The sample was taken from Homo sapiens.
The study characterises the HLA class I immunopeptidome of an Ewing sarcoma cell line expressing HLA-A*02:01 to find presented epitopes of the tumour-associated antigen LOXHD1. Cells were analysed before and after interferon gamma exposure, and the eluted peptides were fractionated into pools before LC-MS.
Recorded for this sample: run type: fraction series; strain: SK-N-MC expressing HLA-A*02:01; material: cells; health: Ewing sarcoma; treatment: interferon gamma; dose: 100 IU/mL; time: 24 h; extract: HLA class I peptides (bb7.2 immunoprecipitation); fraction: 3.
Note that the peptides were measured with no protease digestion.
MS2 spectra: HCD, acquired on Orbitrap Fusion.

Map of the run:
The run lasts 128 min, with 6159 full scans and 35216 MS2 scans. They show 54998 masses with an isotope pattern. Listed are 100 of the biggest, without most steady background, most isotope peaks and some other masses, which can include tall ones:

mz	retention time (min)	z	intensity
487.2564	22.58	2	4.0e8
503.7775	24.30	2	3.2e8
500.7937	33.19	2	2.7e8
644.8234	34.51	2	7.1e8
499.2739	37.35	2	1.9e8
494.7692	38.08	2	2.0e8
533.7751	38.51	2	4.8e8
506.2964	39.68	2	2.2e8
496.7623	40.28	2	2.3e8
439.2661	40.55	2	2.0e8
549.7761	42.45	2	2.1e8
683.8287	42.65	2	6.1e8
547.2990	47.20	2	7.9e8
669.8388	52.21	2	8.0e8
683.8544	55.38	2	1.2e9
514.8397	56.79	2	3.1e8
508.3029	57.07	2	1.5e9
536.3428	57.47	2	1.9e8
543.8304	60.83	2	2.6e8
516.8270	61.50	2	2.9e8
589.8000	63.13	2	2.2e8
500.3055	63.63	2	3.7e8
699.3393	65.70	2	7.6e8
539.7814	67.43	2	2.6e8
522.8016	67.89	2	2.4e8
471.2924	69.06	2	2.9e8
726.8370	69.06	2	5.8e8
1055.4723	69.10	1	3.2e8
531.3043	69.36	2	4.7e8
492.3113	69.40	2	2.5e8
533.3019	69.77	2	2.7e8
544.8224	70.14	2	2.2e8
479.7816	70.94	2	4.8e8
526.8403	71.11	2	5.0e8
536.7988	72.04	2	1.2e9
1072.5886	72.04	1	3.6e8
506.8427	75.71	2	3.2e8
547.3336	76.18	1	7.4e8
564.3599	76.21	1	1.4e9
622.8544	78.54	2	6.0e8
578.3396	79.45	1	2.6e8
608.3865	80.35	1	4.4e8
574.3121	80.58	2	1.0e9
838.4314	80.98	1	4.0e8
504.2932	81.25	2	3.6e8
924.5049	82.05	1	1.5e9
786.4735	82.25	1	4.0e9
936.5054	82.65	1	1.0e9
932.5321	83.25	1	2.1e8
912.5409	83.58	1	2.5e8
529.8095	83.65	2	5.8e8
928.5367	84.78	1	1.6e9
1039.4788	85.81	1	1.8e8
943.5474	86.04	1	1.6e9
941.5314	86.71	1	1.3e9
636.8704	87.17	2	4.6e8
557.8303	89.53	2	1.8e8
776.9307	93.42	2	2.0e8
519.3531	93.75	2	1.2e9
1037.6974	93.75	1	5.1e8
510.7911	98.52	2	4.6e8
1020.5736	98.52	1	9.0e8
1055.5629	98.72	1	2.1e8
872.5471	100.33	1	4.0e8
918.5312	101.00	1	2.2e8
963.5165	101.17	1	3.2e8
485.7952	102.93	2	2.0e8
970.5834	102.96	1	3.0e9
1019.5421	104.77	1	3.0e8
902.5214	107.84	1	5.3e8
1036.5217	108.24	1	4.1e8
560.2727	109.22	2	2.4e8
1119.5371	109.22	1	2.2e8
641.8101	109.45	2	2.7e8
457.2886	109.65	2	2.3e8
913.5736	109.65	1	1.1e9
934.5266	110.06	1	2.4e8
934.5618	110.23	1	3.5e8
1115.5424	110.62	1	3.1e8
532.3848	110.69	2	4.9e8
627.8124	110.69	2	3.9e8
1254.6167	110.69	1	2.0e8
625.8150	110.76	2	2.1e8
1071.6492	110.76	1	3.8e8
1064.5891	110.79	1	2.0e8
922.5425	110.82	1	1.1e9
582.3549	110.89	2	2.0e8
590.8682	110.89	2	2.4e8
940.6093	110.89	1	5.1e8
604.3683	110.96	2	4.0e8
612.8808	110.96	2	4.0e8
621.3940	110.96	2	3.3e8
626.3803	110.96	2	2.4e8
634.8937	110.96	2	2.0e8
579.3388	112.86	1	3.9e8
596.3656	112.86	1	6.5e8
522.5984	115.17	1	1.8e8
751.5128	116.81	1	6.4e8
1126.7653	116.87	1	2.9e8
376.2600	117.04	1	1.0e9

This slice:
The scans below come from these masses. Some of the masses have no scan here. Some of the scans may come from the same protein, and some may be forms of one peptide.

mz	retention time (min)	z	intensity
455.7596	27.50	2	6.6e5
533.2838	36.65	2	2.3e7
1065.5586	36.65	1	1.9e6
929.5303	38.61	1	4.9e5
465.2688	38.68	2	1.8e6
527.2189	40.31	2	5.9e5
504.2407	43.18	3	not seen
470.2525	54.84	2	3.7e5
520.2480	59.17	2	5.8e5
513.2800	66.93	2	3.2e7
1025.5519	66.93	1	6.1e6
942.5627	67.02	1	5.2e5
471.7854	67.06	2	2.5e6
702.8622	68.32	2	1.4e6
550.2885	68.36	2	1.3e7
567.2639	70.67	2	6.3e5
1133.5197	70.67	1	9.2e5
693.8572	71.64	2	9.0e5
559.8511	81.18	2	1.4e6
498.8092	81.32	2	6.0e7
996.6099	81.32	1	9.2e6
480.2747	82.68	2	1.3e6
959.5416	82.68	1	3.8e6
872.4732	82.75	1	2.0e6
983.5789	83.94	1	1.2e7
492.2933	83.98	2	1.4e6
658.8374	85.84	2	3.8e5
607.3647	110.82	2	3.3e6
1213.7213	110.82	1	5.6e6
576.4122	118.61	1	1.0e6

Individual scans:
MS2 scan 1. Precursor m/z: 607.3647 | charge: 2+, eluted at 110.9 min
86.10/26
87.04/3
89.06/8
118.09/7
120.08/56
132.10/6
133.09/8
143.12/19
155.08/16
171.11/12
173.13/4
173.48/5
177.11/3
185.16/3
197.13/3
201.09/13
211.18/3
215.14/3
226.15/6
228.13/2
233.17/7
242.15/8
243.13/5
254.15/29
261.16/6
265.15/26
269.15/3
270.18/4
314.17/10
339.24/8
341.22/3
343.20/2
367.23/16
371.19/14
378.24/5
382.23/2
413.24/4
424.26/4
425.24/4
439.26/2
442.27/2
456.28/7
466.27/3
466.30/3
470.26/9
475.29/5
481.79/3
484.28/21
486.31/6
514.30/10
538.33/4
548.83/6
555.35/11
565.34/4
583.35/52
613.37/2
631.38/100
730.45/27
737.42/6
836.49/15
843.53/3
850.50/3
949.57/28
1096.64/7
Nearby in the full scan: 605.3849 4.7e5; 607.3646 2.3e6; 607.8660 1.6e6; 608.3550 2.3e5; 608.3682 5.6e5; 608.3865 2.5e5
Matched peaks: 118.09 [y1], 265.15 [y2], 378.24 [y3], 631.38 [y6], 730.45 [y7], 843.53 [y8], 171.11 [b2], 242.15 [b3], 371.19 [b4], 484.28 [b5], 583.35 [b6], 737.42 [b8], 836.49 [b9], 949.57 [b10], 1096.64 [b11], 466.27 [b5-H2O], 565.34 [b6-H2O], 143.12 [a2], 343.20 [a4], 456.28 [a5], 555.35 [a6], 155.08 [internal PG], 197.13 [internal VP], 201.09 [internal AE], 215.14 [internal EL-CO], 233.17 [internal LF-CO], 243.13 [internal EL], 254.15 [internal VPG], 261.16 [internal LF], 270.18 [internal GVL], 314.17 [internal IAE], 367.23 [internal LVPG], 413.24 [internal AELV], 439.26 [internal ELVP], 514.30 [internal PGVLF], 86.10 [imm L/I], 120.08 [imm F]
Sequence: GIAELVPGVLFV
Match confidence: 99%
From: RuvB-like 1 (RUVBL1, Q9Y265)

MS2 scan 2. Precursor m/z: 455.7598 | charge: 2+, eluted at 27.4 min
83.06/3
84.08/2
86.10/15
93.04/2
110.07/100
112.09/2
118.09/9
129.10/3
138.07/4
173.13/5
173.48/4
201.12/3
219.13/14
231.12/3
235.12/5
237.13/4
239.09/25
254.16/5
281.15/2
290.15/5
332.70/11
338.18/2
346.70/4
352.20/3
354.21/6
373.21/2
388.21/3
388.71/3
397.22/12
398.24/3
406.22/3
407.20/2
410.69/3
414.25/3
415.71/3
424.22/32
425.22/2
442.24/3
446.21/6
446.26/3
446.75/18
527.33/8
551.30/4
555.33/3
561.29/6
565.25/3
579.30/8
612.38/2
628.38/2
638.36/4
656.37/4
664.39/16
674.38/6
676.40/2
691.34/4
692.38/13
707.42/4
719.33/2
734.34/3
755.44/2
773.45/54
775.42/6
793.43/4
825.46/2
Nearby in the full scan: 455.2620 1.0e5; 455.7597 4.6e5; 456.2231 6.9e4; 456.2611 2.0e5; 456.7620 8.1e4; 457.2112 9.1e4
Matched peaks: 118.09 [y1], 219.13 [y2], 676.40 [y6], 773.45 [y7], 235.12 [b2], 579.30 [b5], 290.15 [b5 2+], 692.38 [b6], 346.70 [b6 2+], 793.43 [b7], 397.22 [b7 2+], 201.12 [y2-H2O], 755.44 [y7-H2O], 373.21 [b3-H2O], 561.29 [b5-H2O], 281.15 [b5-H2O 2+], 338.18 [b6-NH3 2+], 775.42 [b7-H2O], 388.21 [b7-H2O 2+], 388.71 [b7-NH3 2+], 551.30 [a5], 664.39 [a6], 446.75 [prec-H2O 2+], 254.16 [internal PR], 442.24 [internal PRTS], 555.33 [internal PRTSI], 656.37 [internal PRTSIT], 86.10 [imm L/I], 110.07 [imm H], 112.09 [imm R-NH3]
Sequence: HPRTSITV
Match confidence: 80%
From: Exosome complex component RRP46 (EXOSC5, Q9NQT4), if the peptide is right

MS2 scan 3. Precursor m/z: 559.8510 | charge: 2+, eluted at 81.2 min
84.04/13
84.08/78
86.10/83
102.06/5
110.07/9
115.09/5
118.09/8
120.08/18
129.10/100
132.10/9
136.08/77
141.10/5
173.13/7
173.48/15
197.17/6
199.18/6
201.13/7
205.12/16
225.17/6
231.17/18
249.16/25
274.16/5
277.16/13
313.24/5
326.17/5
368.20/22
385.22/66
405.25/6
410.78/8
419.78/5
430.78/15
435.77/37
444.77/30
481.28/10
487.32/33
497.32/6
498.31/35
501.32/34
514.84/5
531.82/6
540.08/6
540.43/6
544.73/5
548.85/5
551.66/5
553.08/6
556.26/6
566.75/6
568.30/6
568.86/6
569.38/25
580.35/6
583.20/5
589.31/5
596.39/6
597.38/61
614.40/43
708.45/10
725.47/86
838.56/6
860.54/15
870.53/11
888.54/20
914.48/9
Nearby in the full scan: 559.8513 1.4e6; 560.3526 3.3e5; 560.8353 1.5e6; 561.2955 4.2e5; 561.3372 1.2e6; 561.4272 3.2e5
Matched peaks: 118.09 [y1], 231.17 [y2], 385.22 [b3], 498.31 [b4], 597.38 [b5], 725.47 [b6], 888.54 [b7], 444.77 [b7 2+], 501.32 [b8 2+], 368.20 [b3-NH3], 481.28 [b4-NH3], 580.35 [b5-NH3], 708.45 [b6-NH3], 870.53 [b7-H2O], 435.77 [b7-H2O 2+], 569.38 [a5], 860.54 [a7], 249.16 [internal YL-CO], 277.16 [internal YL], 405.25 [internal KYL], 84.08 [imm K-NH3], 86.10 [imm L/I], 136.08 [imm Y]
Sequence: RLDIVKYLV
Match confidence: 99%
From: Protein fem-1 homolog B (FEM1B, Q9UK73)

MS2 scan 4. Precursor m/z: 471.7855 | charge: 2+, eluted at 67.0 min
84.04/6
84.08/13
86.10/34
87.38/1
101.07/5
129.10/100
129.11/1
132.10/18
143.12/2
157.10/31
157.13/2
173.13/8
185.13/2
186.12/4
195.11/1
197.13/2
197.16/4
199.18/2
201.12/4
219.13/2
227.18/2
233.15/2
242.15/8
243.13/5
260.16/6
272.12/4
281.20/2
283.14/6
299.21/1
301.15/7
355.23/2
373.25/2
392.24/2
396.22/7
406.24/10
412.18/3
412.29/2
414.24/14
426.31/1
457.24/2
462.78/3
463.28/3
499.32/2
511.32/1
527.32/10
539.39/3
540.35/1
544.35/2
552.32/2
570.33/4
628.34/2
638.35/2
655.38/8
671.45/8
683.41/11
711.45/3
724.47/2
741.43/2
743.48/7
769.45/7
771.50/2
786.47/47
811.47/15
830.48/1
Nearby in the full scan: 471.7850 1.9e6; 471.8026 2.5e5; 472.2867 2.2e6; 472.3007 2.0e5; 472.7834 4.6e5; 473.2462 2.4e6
Matched peaks: 132.10 [y1], 260.16 [y2], 373.25 [y3], 671.45 [y6], 786.47 [y7], 157.10 [b2], 272.12 [b3], 457.24 [b5], 570.33 [b6], 683.41 [b7], 811.47 [b8], 406.24 [b8 2+], 242.15 [y2-H2O], 243.13 [y2-NH3], 355.23 [y3-H2O], 769.45 [y7-NH3], 552.32 [b6-H2O], 129.10 [a2], 462.78 [prec-H2O 2+], 463.28 [prec-NH3 2+], 186.12 [internal GK], 199.18 [internal LL-CO], 227.18 [internal LL], 299.21 [internal GKL], 301.15 [internal DGK], 412.29 [internal GKLL], 414.24 [internal DGKL], 84.04 [imm Q-NH3], 84.08 [imm K-NH3], 86.10 [imm L/I], 101.07 [imm Q]
Sequence: GVDGKLLQL
Match confidence: 99%
From: Caspase-2 (CASP2, P42575)

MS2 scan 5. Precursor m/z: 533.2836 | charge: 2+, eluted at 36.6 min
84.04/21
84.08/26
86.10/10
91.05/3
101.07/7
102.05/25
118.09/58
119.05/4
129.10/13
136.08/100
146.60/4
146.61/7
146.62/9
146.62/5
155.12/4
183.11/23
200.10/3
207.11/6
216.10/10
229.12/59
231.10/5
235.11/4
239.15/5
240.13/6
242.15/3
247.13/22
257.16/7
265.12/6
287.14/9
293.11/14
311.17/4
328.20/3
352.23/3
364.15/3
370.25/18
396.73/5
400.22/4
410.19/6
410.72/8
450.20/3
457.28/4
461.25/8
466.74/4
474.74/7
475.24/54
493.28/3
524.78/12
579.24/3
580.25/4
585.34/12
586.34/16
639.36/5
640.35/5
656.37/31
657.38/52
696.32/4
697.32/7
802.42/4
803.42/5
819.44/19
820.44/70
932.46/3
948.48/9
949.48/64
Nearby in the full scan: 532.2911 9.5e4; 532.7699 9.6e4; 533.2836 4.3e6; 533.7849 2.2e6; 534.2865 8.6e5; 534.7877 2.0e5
Matched peaks: 118.09 [y1], 247.13 [y2], 410.19 [y3], 696.32 [y6], 257.16 [b2], 370.25 [b3], 457.28 [b4], 585.34 [b5], 656.37 [b6], 819.44 [b7], 948.48 [b8], 474.74 [b8 2+], 229.12 [y2-H2O], 239.15 [b2-H2O], 240.13 [b2-NH3], 352.23 [b3-H2O], 200.10 [internal QA], 207.11 [internal AY-CO], 216.10 [internal SQ], 235.11 [internal AY], 242.15 [internal QI], 265.12 [internal YE-CO], 287.14 [internal SQA], 293.11 [internal YE], 364.15 [internal AYE], 400.22 [internal ISQA], 450.20 [internal SQAY], 84.04 [imm E-H2O], 84.08 [imm K-NH3], 86.10 [imm L/I], 101.07 [imm Q], 102.05 [imm E], 136.08 [imm Y]
Sequence: KQISQAYEV
Match confidence: 99%
From: DnaJ homolog subfamily A member 1 (DNAJA1, P31689)

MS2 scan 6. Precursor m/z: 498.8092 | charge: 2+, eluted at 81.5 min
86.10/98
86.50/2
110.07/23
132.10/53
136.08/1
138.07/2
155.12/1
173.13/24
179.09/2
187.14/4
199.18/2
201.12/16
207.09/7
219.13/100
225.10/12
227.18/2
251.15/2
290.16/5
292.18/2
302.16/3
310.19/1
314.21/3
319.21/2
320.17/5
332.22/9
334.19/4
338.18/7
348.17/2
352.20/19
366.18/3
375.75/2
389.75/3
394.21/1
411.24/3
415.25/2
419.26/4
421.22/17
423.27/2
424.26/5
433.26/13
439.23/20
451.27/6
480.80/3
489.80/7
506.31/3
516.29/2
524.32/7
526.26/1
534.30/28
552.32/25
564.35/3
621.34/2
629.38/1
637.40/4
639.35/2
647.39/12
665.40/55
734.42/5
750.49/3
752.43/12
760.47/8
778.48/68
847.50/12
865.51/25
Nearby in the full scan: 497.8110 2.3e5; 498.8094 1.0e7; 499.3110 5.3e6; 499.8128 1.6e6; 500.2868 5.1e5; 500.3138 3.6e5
Matched peaks: 132.10 [y1], 219.13 [y2], 332.22 [y3], 352.20 [b3], 439.23 [b4], 552.32 [b5], 665.40 [b6], 778.48 [b7], 389.75 [b7 2+], 865.51 [b8], 433.26 [b8 2+], 201.12 [y2-H2O], 314.21 [y3-H2O], 334.19 [b3-H2O], 421.22 [b4-H2O], 534.30 [b5-H2O], 647.39 [b6-H2O], 760.47 [b7-H2O], 847.50 [b8-H2O], 424.26 [b8-H2O 2+], 187.14 [a2], 411.24 [a4], 524.32 [a5], 637.40 [a6], 750.49 [a7], 489.80 [prec-H2O 2+], 199.18 [internal II-CO], 207.09 [internal HS-H2O], 225.10 [internal HS], 227.18 [internal II], 251.15 [internal LH], 320.17 [internal LHS-H2O], 338.18 [internal LHS], 451.27 [internal LHSI], 86.10 [imm L/I], 110.07 [imm H]
Sequence: TLHSIIISL
Match confidence: 99%
From: Protein fem-1 homolog B (FEM1B, Q9UK73)

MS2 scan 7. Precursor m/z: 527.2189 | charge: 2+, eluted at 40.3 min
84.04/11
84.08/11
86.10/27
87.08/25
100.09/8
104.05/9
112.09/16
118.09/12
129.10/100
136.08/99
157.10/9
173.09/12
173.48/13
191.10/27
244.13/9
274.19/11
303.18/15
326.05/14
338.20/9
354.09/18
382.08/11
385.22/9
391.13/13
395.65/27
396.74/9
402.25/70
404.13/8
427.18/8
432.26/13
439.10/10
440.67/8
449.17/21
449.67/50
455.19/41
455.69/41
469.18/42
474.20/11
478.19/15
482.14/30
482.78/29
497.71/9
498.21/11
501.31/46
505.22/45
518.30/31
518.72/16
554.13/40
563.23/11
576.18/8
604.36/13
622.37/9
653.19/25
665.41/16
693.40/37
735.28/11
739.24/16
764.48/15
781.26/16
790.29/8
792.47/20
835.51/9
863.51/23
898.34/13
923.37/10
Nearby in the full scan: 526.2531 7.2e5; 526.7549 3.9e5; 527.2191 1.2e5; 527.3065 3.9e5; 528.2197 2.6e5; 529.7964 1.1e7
Matched peaks: no ion series assigned
Sequence: no peptide assigned

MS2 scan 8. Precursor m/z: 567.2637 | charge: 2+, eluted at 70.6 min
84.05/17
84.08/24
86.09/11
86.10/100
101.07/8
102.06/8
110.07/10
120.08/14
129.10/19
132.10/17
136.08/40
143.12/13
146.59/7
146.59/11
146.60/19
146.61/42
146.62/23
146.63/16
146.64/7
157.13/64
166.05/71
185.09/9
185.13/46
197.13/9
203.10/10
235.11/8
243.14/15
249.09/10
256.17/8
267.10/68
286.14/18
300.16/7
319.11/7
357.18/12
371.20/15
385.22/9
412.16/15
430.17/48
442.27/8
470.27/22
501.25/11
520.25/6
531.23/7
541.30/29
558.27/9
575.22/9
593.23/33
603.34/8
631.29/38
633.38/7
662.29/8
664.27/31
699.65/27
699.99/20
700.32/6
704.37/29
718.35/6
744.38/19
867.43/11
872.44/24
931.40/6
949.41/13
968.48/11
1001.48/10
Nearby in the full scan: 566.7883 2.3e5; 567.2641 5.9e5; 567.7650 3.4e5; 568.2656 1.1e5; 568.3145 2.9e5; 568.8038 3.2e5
Matched peaks: 166.05 [y1], 267.10 [y2], 430.17 [y3], 593.23 [y4], 664.27 [y5], 949.41 [y8], 185.13 [b2], 256.17 [b3], 371.20 [b4], 470.27 [b5], 541.30 [b6], 704.37 [b7], 867.43 [b8], 968.48 [b9], 102.06 [y1-CH4SO], 203.10 [y2-CH4SO], 249.09 [y2-H2O], 412.16 [y3-H2O], 575.22 [y4-H2O], 931.40 [y8-H2O], 157.13 [a2], 442.27 [a5], 558.27 [prec-H2O 2+], 235.11 [internal AY], 286.14 [internal ADV], 300.16 [internal LAD], 357.18 [internal ADVA], 86.10 [imm L/I], 136.08 [imm Y]
Sequence: ALADVAYYTM(ox)
Match confidence: 99%
From: Unconventional myosin-IXb (MYO9B, Q13459)

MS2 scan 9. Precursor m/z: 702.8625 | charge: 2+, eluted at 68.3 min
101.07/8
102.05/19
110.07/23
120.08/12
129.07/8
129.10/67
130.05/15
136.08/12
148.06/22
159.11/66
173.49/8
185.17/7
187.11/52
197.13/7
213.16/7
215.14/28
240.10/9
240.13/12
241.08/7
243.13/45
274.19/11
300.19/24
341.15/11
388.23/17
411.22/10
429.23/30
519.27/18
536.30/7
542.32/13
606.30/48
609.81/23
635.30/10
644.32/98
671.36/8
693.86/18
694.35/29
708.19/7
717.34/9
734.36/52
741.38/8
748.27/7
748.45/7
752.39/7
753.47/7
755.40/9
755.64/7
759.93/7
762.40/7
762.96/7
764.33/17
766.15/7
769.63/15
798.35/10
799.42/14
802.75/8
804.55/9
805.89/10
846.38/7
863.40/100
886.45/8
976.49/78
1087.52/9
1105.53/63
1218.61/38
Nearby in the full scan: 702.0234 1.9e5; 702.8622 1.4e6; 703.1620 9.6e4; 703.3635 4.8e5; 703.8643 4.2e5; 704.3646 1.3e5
Matched peaks: 274.19 [y2], 388.23 [y3], 519.27 [y4], 606.30 [y5], 734.36 [y6], 863.40 [y7], 976.49 [y8], 1105.53 [y9], 1218.61 [y10], 609.81 [y10 2+], 187.11 [b2], 300.19 [b3], 429.23 [b4], 542.32 [b5], 671.36 [b6], 799.42 [b7], 886.45 [b8], 644.32 [b11 2+], 717.34 [y6-NH3], 846.38 [y7-NH3], 1087.52 [y9-H2O], 411.22 [b4-H2O], 159.11 [a2], 693.86 [prec-H2O 2+], 694.35 [prec-NH3 2+], 185.17 [internal VL-CO], 213.16 [internal VL], 215.14 [internal LE-CO], 243.13 [internal LE], 101.07 [imm Q], 102.05 [imm E]
Sequence: SVLEIEQSMNRV
Match confidence: 99%
From: Protein fem-1 homolog B (FEM1B, Q9UK73)

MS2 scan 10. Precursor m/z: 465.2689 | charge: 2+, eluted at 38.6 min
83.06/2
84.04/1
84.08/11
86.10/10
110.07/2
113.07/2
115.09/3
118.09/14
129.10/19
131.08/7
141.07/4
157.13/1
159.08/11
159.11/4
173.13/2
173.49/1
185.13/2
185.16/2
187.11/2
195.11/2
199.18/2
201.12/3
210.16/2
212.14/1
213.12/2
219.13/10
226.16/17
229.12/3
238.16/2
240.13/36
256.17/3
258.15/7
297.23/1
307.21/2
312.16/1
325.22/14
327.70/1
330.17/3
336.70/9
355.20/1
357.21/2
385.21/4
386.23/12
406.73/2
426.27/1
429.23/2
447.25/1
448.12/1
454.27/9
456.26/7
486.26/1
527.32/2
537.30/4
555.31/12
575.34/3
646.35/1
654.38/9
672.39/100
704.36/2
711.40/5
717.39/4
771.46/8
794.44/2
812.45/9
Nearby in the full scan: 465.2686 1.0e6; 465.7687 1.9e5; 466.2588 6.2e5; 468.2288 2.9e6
Matched peaks: 118.09 [y1], 219.13 [y2], 575.34 [y5], 672.39 [y6], 336.70 [y6 2+], 771.46 [y7], 386.23 [y7 2+], 159.08 [b2], 258.15 [b3], 355.20 [b4], 711.40 [b7], 812.45 [b8], 406.73 [b8 2+], 201.12 [y2-H2O], 330.17 [y3-H2O], 429.23 [y4-H2O], 654.38 [y6-H2O], 327.70 [y6-H2O 2+], 141.07 [b2-H2O], 240.13 [b3-H2O], 794.44 [b8-H2O], 131.08 [a2], 456.26 [prec-H2O 2+], 159.11 [internal SV-CO], 187.11 [internal SV], 226.16 [internal PK], 229.12 [internal VE], 325.22 [internal VPK], 357.21 [internal KVE], 454.27 [internal PKVE], 555.31 [internal PKVET], 84.04 [imm E-H2O], 84.08 [imm K-NH3]
Sequence: ASVPKVETV
Match confidence: 99%
From: Eukaryotic translation initiation factor 5 (EIF5, P55010)

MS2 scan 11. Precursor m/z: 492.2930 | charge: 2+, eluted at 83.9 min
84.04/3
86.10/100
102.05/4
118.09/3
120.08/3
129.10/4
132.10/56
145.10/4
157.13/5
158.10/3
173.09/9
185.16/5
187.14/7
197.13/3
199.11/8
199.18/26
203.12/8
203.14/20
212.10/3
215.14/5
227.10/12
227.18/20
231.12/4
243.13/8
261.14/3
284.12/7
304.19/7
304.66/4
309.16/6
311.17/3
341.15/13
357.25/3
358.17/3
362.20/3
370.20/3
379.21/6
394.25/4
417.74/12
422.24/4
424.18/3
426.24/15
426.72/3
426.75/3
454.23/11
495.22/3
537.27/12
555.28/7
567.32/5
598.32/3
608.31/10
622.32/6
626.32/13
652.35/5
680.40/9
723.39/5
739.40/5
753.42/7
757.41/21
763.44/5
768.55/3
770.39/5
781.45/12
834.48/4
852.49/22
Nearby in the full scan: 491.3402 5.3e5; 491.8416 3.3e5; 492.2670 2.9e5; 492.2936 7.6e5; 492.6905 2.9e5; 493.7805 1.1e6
Matched peaks: 132.10 [y1], 203.14 [y2], 304.19 [y3], 757.41 [y8], 227.18 [b2], 567.32 [b6], 680.40 [b7], 781.45 [b8], 852.49 [b9], 739.40 [y8-H2O], 763.44 [b8-H2O], 834.48 [b9-H2O], 199.18 [a2], 145.10 [internal TA-CO], 173.09 [internal TA], 187.14 [internal IT-CO], 197.13 [internal IT-H2O], 199.11 [internal PE-CO], 215.14 [internal IT], 227.10 [internal PE], 284.12 [internal PEG], 341.15 [internal PEGG], 454.23 [internal PEGGI], 555.28 [internal PEGGIT], 84.04 [imm E-H2O], 86.10 [imm L/I], 102.05 [imm E]
Sequence: LLPEGGITAI
Match confidence: 98%
From: Probable RNA-binding protein 19 (RBM19, Q9Y4C8)

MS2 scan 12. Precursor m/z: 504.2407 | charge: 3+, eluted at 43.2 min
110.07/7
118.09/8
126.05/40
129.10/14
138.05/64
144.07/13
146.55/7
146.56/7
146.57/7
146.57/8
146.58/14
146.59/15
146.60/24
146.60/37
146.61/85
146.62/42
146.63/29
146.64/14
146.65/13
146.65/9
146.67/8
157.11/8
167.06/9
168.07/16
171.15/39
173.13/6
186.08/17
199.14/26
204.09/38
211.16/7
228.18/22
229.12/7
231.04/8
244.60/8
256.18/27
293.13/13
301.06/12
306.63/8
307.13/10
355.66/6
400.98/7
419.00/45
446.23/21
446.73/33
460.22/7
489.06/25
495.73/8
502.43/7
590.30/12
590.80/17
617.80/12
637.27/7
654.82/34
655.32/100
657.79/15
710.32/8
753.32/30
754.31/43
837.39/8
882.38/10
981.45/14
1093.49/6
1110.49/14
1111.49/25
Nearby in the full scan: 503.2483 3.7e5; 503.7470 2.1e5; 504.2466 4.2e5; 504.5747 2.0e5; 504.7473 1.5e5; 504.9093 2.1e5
Matched peaks: no ion series assigned
Sequence: unknown

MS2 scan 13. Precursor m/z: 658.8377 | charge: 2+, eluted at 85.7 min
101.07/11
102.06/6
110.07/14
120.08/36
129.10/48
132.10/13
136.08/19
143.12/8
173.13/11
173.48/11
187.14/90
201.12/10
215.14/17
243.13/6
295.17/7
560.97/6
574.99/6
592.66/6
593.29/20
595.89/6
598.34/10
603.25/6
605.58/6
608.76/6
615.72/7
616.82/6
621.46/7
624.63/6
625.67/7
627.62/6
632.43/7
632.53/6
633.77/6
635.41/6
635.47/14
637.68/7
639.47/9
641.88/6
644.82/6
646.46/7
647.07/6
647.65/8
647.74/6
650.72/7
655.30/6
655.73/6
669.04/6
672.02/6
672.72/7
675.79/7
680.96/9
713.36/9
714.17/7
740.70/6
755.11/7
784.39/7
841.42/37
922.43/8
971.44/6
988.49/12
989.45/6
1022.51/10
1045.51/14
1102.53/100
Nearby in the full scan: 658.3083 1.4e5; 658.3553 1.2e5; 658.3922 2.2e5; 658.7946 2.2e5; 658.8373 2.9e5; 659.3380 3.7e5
Matched peaks: 132.10 [y1], 295.17 [y2], 598.34 [y4], 713.36 [y5], 784.39 [y6], 841.42 [y7], 988.49 [y8], 1045.51 [y9], 1102.53 [y10], 215.14 [b2], 1022.51 [b10], 593.29 [b11 2+], 187.14 [a2], 120.08 [imm F], 136.08 [imm Y]
Sequence: TLGGFGADRFYL
Match confidence: 99%
From: TM2 domain-containing protein 3 (TM2D3, Q9BRN9)

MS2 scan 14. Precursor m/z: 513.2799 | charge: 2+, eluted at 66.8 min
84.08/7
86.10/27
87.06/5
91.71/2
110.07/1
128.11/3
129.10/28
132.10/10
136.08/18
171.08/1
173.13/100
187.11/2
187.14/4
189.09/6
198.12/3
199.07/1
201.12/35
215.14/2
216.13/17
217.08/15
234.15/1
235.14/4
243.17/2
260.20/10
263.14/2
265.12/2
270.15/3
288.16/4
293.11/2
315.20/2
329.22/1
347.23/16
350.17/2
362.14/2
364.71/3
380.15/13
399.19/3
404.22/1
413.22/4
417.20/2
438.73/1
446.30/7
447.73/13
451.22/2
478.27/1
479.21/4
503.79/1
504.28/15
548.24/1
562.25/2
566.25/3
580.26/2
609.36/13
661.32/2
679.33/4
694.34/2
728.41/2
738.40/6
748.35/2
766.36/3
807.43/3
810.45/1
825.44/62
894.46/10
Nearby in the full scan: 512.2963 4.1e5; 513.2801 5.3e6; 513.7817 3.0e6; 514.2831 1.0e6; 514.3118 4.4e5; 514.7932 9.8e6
Matched peaks: 132.10 [y1], 260.20 [y2], 347.23 [y3], 738.40 [y6], 187.11 [b2], 288.16 [b3], 451.22 [b4], 566.25 [b5], 679.33 [b6], 766.36 [b7], 894.46 [b8], 447.73 [b8 2+], 243.17 [y2-NH3], 329.22 [y3-H2O], 270.15 [b3-H2O], 548.24 [b5-H2O], 661.32 [b6-H2O], 748.35 [b7-H2O], 438.73 [b8-H2O 2+], 504.28 [prec-H2O 2+], 362.14 [internal TYD-H2O], 380.15 [internal TYD], 479.21 [internal VTYD], 84.08 [imm K-NH3], 86.10 [imm L/I], 136.08 [imm Y]
Sequence: SVTYDLSKL
Match confidence: 99%
From: Zinc finger CCHC domain-containing protein 8 (ZCCHC8, Q6NZY4)

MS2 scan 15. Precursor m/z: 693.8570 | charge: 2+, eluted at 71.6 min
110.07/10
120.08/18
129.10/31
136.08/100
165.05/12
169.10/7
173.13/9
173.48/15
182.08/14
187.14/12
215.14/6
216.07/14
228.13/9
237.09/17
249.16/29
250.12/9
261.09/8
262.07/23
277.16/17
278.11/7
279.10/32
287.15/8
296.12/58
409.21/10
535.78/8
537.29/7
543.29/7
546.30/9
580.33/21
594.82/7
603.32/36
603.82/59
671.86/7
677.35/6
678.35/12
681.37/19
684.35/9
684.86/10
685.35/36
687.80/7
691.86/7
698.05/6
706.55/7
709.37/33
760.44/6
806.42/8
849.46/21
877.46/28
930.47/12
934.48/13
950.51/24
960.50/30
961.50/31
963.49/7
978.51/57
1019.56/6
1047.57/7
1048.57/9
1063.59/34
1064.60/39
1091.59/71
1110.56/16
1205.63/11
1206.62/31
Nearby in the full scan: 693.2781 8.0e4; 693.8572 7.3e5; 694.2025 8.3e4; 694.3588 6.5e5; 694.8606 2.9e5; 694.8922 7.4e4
Matched peaks: 182.08 [y1], 296.12 [y2], 409.21 [y3], 678.35 [y6], 963.49 [y8], 1110.56 [y9], 277.16 [b2], 580.33 [b4], 709.37 [b5], 806.42 [b6], 877.46 [b7], 978.51 [b8], 1091.59 [b9], 546.30 [b9 2+], 1205.63 [b10], 603.32 [b10 2+], 278.11 [y2-H2O], 279.10 [y2-NH3], 1206.62 [y10-NH3], 960.50 [b8-H2O], 537.29 [b9-H2O 2+], 249.16 [a2], 681.37 [a5], 849.46 [a7], 950.51 [a8], 1063.59 [a9], 684.86 [prec-H2O 2+], 685.35 [prec-NH3 2+], 169.10 [internal PA], 187.14 [internal TI-CO], 215.14 [internal TI], 228.13 [internal IN], 120.08 [imm F], 136.08 [imm Y], 961.50 [b8-H2O isotope], 1064.60 [a9 isotope]
Sequence: YLFREPATINY
Match confidence: 99%
From: NADH dehydrogenase [ubiquinone] iron-sulfur protein 8, mitochondrial (NDUFS8, O00217)

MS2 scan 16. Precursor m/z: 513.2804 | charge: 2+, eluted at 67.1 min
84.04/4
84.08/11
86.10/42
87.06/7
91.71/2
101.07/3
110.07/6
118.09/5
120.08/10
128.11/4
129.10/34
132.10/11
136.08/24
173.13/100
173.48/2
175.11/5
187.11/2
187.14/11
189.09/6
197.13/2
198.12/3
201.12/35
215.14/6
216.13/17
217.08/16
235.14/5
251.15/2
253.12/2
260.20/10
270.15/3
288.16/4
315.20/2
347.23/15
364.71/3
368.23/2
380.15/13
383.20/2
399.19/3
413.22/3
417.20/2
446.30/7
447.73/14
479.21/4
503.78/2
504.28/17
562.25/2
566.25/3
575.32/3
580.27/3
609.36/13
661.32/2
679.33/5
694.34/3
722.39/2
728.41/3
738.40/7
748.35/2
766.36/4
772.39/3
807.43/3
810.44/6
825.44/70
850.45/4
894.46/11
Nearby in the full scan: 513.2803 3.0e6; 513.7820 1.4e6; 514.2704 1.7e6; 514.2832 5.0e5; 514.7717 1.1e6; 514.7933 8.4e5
Same precursor as scan 14 and at about the same time. Recurring here: that scan's b6, b7, b8, b8 2+, y1, y2, y3 and y6.
Matched peaks: 132.10 [y1], 260.20 [y2], 347.23 [y3], 738.40 [y6], 187.11 [b2], 288.16 [b3], 566.25 [b5], 679.33 [b6], 766.36 [b7], 894.46 [b8], 447.73 [b8 2+], 270.15 [b3-H2O], 661.32 [b6-H2O], 748.35 [b7-H2O], 504.28 [prec-H2O 2+], 380.15 [internal TYD], 479.21 [internal VTYD], 84.08 [imm K-NH3], 86.10 [imm L/I], 136.08 [imm Y]
Sequence: SVTYDLSKL
Match confidence: 99%
From: Zinc finger CCHC domain-containing protein 8 (ZCCHC8, Q6NZY4)

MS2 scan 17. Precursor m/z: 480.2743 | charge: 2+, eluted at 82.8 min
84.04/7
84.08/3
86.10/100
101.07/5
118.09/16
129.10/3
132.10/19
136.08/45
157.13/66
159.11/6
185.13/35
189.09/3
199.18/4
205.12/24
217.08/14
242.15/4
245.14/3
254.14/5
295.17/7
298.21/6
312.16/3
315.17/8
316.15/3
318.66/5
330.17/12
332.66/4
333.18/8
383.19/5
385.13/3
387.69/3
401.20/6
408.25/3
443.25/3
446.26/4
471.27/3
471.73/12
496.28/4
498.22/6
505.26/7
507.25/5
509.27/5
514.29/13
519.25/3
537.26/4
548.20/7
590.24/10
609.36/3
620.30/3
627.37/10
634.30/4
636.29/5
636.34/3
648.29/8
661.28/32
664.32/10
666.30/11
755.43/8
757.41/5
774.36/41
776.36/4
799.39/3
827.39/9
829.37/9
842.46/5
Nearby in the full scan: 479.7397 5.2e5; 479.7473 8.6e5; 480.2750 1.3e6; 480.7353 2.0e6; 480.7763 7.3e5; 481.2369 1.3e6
Matched peaks: 118.09 [y1], 205.12 [y2], 333.18 [y3], 446.26 [y4], 185.13 [b2], 401.20 [b4], 514.29 [b5], 627.37 [b6], 755.43 [b7], 842.46 [b8], 315.17 [y3-H2O], 316.15 [y3-NH3], 757.41 [y7-H2O], 383.19 [b4-H2O], 496.28 [b5-H2O], 609.36 [b6-H2O], 157.13 [a2], 471.27 [prec-H2O 2+], 189.09 [internal SE-CO], 217.08 [internal SE], 242.15 [internal IQ], 312.16 [internal ISE-H2O], 330.17 [internal ISE], 443.25 [internal ISEL], 84.04 [imm E-H2O], 86.10 [imm L/I], 101.07 [imm Q]
Sequence: AISELIQSV
Match confidence: 98%
From: Syntabulin (SYBU, Q9NX95)

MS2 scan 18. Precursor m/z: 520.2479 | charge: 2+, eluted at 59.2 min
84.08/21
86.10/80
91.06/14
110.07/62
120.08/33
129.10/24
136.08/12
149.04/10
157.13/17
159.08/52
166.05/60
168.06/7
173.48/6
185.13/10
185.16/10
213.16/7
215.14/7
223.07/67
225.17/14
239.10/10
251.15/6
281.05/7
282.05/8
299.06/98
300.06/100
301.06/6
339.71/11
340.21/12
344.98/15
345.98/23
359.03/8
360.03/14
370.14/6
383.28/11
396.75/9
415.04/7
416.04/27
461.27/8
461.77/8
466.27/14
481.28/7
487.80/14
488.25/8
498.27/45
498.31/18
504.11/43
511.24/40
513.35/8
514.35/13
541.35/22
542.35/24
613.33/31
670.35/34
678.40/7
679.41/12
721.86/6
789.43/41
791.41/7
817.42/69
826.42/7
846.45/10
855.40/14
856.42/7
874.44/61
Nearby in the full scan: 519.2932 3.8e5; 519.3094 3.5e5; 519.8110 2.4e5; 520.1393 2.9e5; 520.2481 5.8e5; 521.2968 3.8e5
Matched peaks: 166.05 [y1], 223.07 [y2], 370.14 [y3], 383.28 [b3], 498.31 [b4], 613.33 [b5], 670.35 [b6], 817.42 [b7], 874.44 [b8], 159.08 [y2-CH4SO], 481.28 [b4-NH3], 789.43 [a7], 846.45 [a8], 488.25 [prec-CH4SO 2+], 511.24 [prec-H2O 2+], 86.10 [imm L/I], 120.08 [imm F]
Sequence: RLLDDGFGM(ox)
Match confidence: 99%
From: Heat shock protein beta-8 (HSPB8, Q9UJY1)

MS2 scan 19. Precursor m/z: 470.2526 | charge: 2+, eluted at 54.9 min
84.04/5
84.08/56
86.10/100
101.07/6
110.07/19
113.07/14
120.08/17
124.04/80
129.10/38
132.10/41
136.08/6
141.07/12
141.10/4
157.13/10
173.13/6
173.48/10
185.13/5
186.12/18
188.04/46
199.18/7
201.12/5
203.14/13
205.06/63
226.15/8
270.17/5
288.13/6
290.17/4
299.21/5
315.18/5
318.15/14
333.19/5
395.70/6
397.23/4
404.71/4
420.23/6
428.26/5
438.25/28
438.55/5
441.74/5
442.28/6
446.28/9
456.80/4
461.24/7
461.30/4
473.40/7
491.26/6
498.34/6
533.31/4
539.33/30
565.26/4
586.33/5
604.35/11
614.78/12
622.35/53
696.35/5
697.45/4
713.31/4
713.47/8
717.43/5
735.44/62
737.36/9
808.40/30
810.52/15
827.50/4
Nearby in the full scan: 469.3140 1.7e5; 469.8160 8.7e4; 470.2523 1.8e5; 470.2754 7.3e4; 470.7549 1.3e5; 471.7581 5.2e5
Matched peaks: 132.10 [y1], 203.14 [y2], 290.17 [y3], 622.35 [y6], 735.44 [y7], 441.74 [y8 2+], 205.06 [b2], 318.15 [b3], 737.36 [b7], 808.40 [b8], 404.71 [b8 2+], 185.13 [y2-H2O], 604.35 [y6-H2O], 717.43 [y7-H2O], 141.07 [b2-CH4SO], 586.33 [b6-CH4SO], 395.70 [b8-H2O 2+], 438.25 [prec-CH4SO 2+], 461.24 [prec-H2O 2+], 186.12 [internal GK], 299.21 [internal IGK], 333.19 [internal GKF], 446.28 [internal IGKF], 84.08 [imm K-NH3], 86.10 [imm L/I], 120.08 [imm F]
Sequence: GM(ox)IGKFSAL
Match confidence: 99%
From: Solute carrier family 23 member 2 (SLC23A2, Q9UGH3)

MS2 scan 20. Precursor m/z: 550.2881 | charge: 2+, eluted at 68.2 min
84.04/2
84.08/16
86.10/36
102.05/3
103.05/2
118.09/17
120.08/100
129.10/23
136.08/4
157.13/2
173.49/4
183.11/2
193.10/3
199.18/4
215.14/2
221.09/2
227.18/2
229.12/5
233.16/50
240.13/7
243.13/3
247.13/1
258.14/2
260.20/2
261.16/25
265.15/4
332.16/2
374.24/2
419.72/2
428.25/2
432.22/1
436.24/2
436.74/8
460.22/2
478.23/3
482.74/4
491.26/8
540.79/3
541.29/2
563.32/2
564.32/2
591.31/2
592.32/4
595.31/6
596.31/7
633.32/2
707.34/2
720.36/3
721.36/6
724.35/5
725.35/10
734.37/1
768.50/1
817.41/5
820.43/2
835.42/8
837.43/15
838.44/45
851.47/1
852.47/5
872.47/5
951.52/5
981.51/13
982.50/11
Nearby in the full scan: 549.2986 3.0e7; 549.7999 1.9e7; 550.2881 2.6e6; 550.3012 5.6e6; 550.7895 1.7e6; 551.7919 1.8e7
Matched peaks: 118.09 [y1], 265.15 [y2], 633.32 [b5], 734.37 [b6], 835.42 [b7], 596.31 [y5-H2O], 725.35 [y6-H2O], 817.41 [b7-H2O], 482.74 [b8-H2O 2+], 84.04 [imm E-H2O], 84.08 [imm K-NH3], 102.05 [imm E], 120.08 [imm F]
Sequence: KVEEFTTFV
Match confidence: 80%
From: Centlein (CNTLN, Q9NXG0), if the peptide is right
Probable co-eluting peptide: FLLEKGYEV, charge 2, m/z 549.30; its peaks: 247.13 [y2], 261.16 [b2], 374.24 [b3], 595.31 [y5], 724.35 [y6], 837.43 [y7], 851.47 [b7]

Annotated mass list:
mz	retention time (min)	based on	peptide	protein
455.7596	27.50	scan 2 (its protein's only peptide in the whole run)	HPRTSITV (uncertain)	EXOSC5, if the peptide is right (rests on one peptide)
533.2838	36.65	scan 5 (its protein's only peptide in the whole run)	KQISQAYEV	DNAJA1 (rests on one peptide)
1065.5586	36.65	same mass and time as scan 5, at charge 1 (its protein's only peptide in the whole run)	KQISQAYEV	DNAJA1 (rests on one peptide)
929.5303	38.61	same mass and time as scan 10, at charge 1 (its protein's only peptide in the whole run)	ASVPKVETV	EIF5 (rests on one peptide)
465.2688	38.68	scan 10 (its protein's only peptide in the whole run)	ASVPKVETV	EIF5 (rests on one peptide)
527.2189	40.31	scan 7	unknown	-
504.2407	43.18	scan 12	unknown	-
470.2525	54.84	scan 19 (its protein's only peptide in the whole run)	GM(ox)IGKFSAL	SLC23A2 (rests on one peptide)
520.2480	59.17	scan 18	RLLDDGFGM(ox)	HSPB8
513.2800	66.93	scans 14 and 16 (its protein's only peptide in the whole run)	SVTYDLSKL	ZCCHC8 (rests on one peptide)
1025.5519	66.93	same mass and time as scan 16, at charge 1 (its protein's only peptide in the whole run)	SVTYDLSKL	ZCCHC8 (rests on one peptide)
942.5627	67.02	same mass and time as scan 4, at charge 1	GVDGKLLQL	CASP2
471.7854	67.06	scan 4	GVDGKLLQL	CASP2
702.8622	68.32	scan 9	SVLEIEQSMNRV	FEM1B
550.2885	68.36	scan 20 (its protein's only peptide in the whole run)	KVEEFTTFV (uncertain)	CNTLN, if the peptide is right (rests on one peptide)
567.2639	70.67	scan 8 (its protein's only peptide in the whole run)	ALADVAYYTM(ox)	MYO9B (rests on one peptide)
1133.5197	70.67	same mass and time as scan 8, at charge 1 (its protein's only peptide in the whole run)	ALADVAYYTM(ox)	MYO9B (rests on one peptide)
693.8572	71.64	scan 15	YLFREPATINY	NDUFS8
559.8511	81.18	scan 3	RLDIVKYLV	FEM1B
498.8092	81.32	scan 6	TLHSIIISL	FEM1B
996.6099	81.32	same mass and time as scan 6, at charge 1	TLHSIIISL	FEM1B
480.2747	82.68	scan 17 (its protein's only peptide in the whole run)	AISELIQSV	SYBU (rests on one peptide)
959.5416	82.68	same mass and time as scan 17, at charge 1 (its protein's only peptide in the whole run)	AISELIQSV	SYBU (rests on one peptide)
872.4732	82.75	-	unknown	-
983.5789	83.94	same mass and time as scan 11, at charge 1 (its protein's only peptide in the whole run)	LLPEGGITAI	RBM19 (rests on one peptide)
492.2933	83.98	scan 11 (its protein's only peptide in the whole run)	LLPEGGITAI	RBM19 (rests on one peptide)
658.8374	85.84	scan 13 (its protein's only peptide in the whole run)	TLGGFGADRFYL	TM2D3 (rests on one peptide)
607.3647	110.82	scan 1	GIAELVPGVLFV	RUVBL1
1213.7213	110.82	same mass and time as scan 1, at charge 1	GIAELVPGVLFV	RUVBL1
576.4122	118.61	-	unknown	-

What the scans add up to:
- Scans 3, 6 and 9: 3 peptides of Protein fem-1 homolog B (FEM1B, Q9UK73). These scans cover residues 133-141, 414-425 and 551-559 of its 627 residues.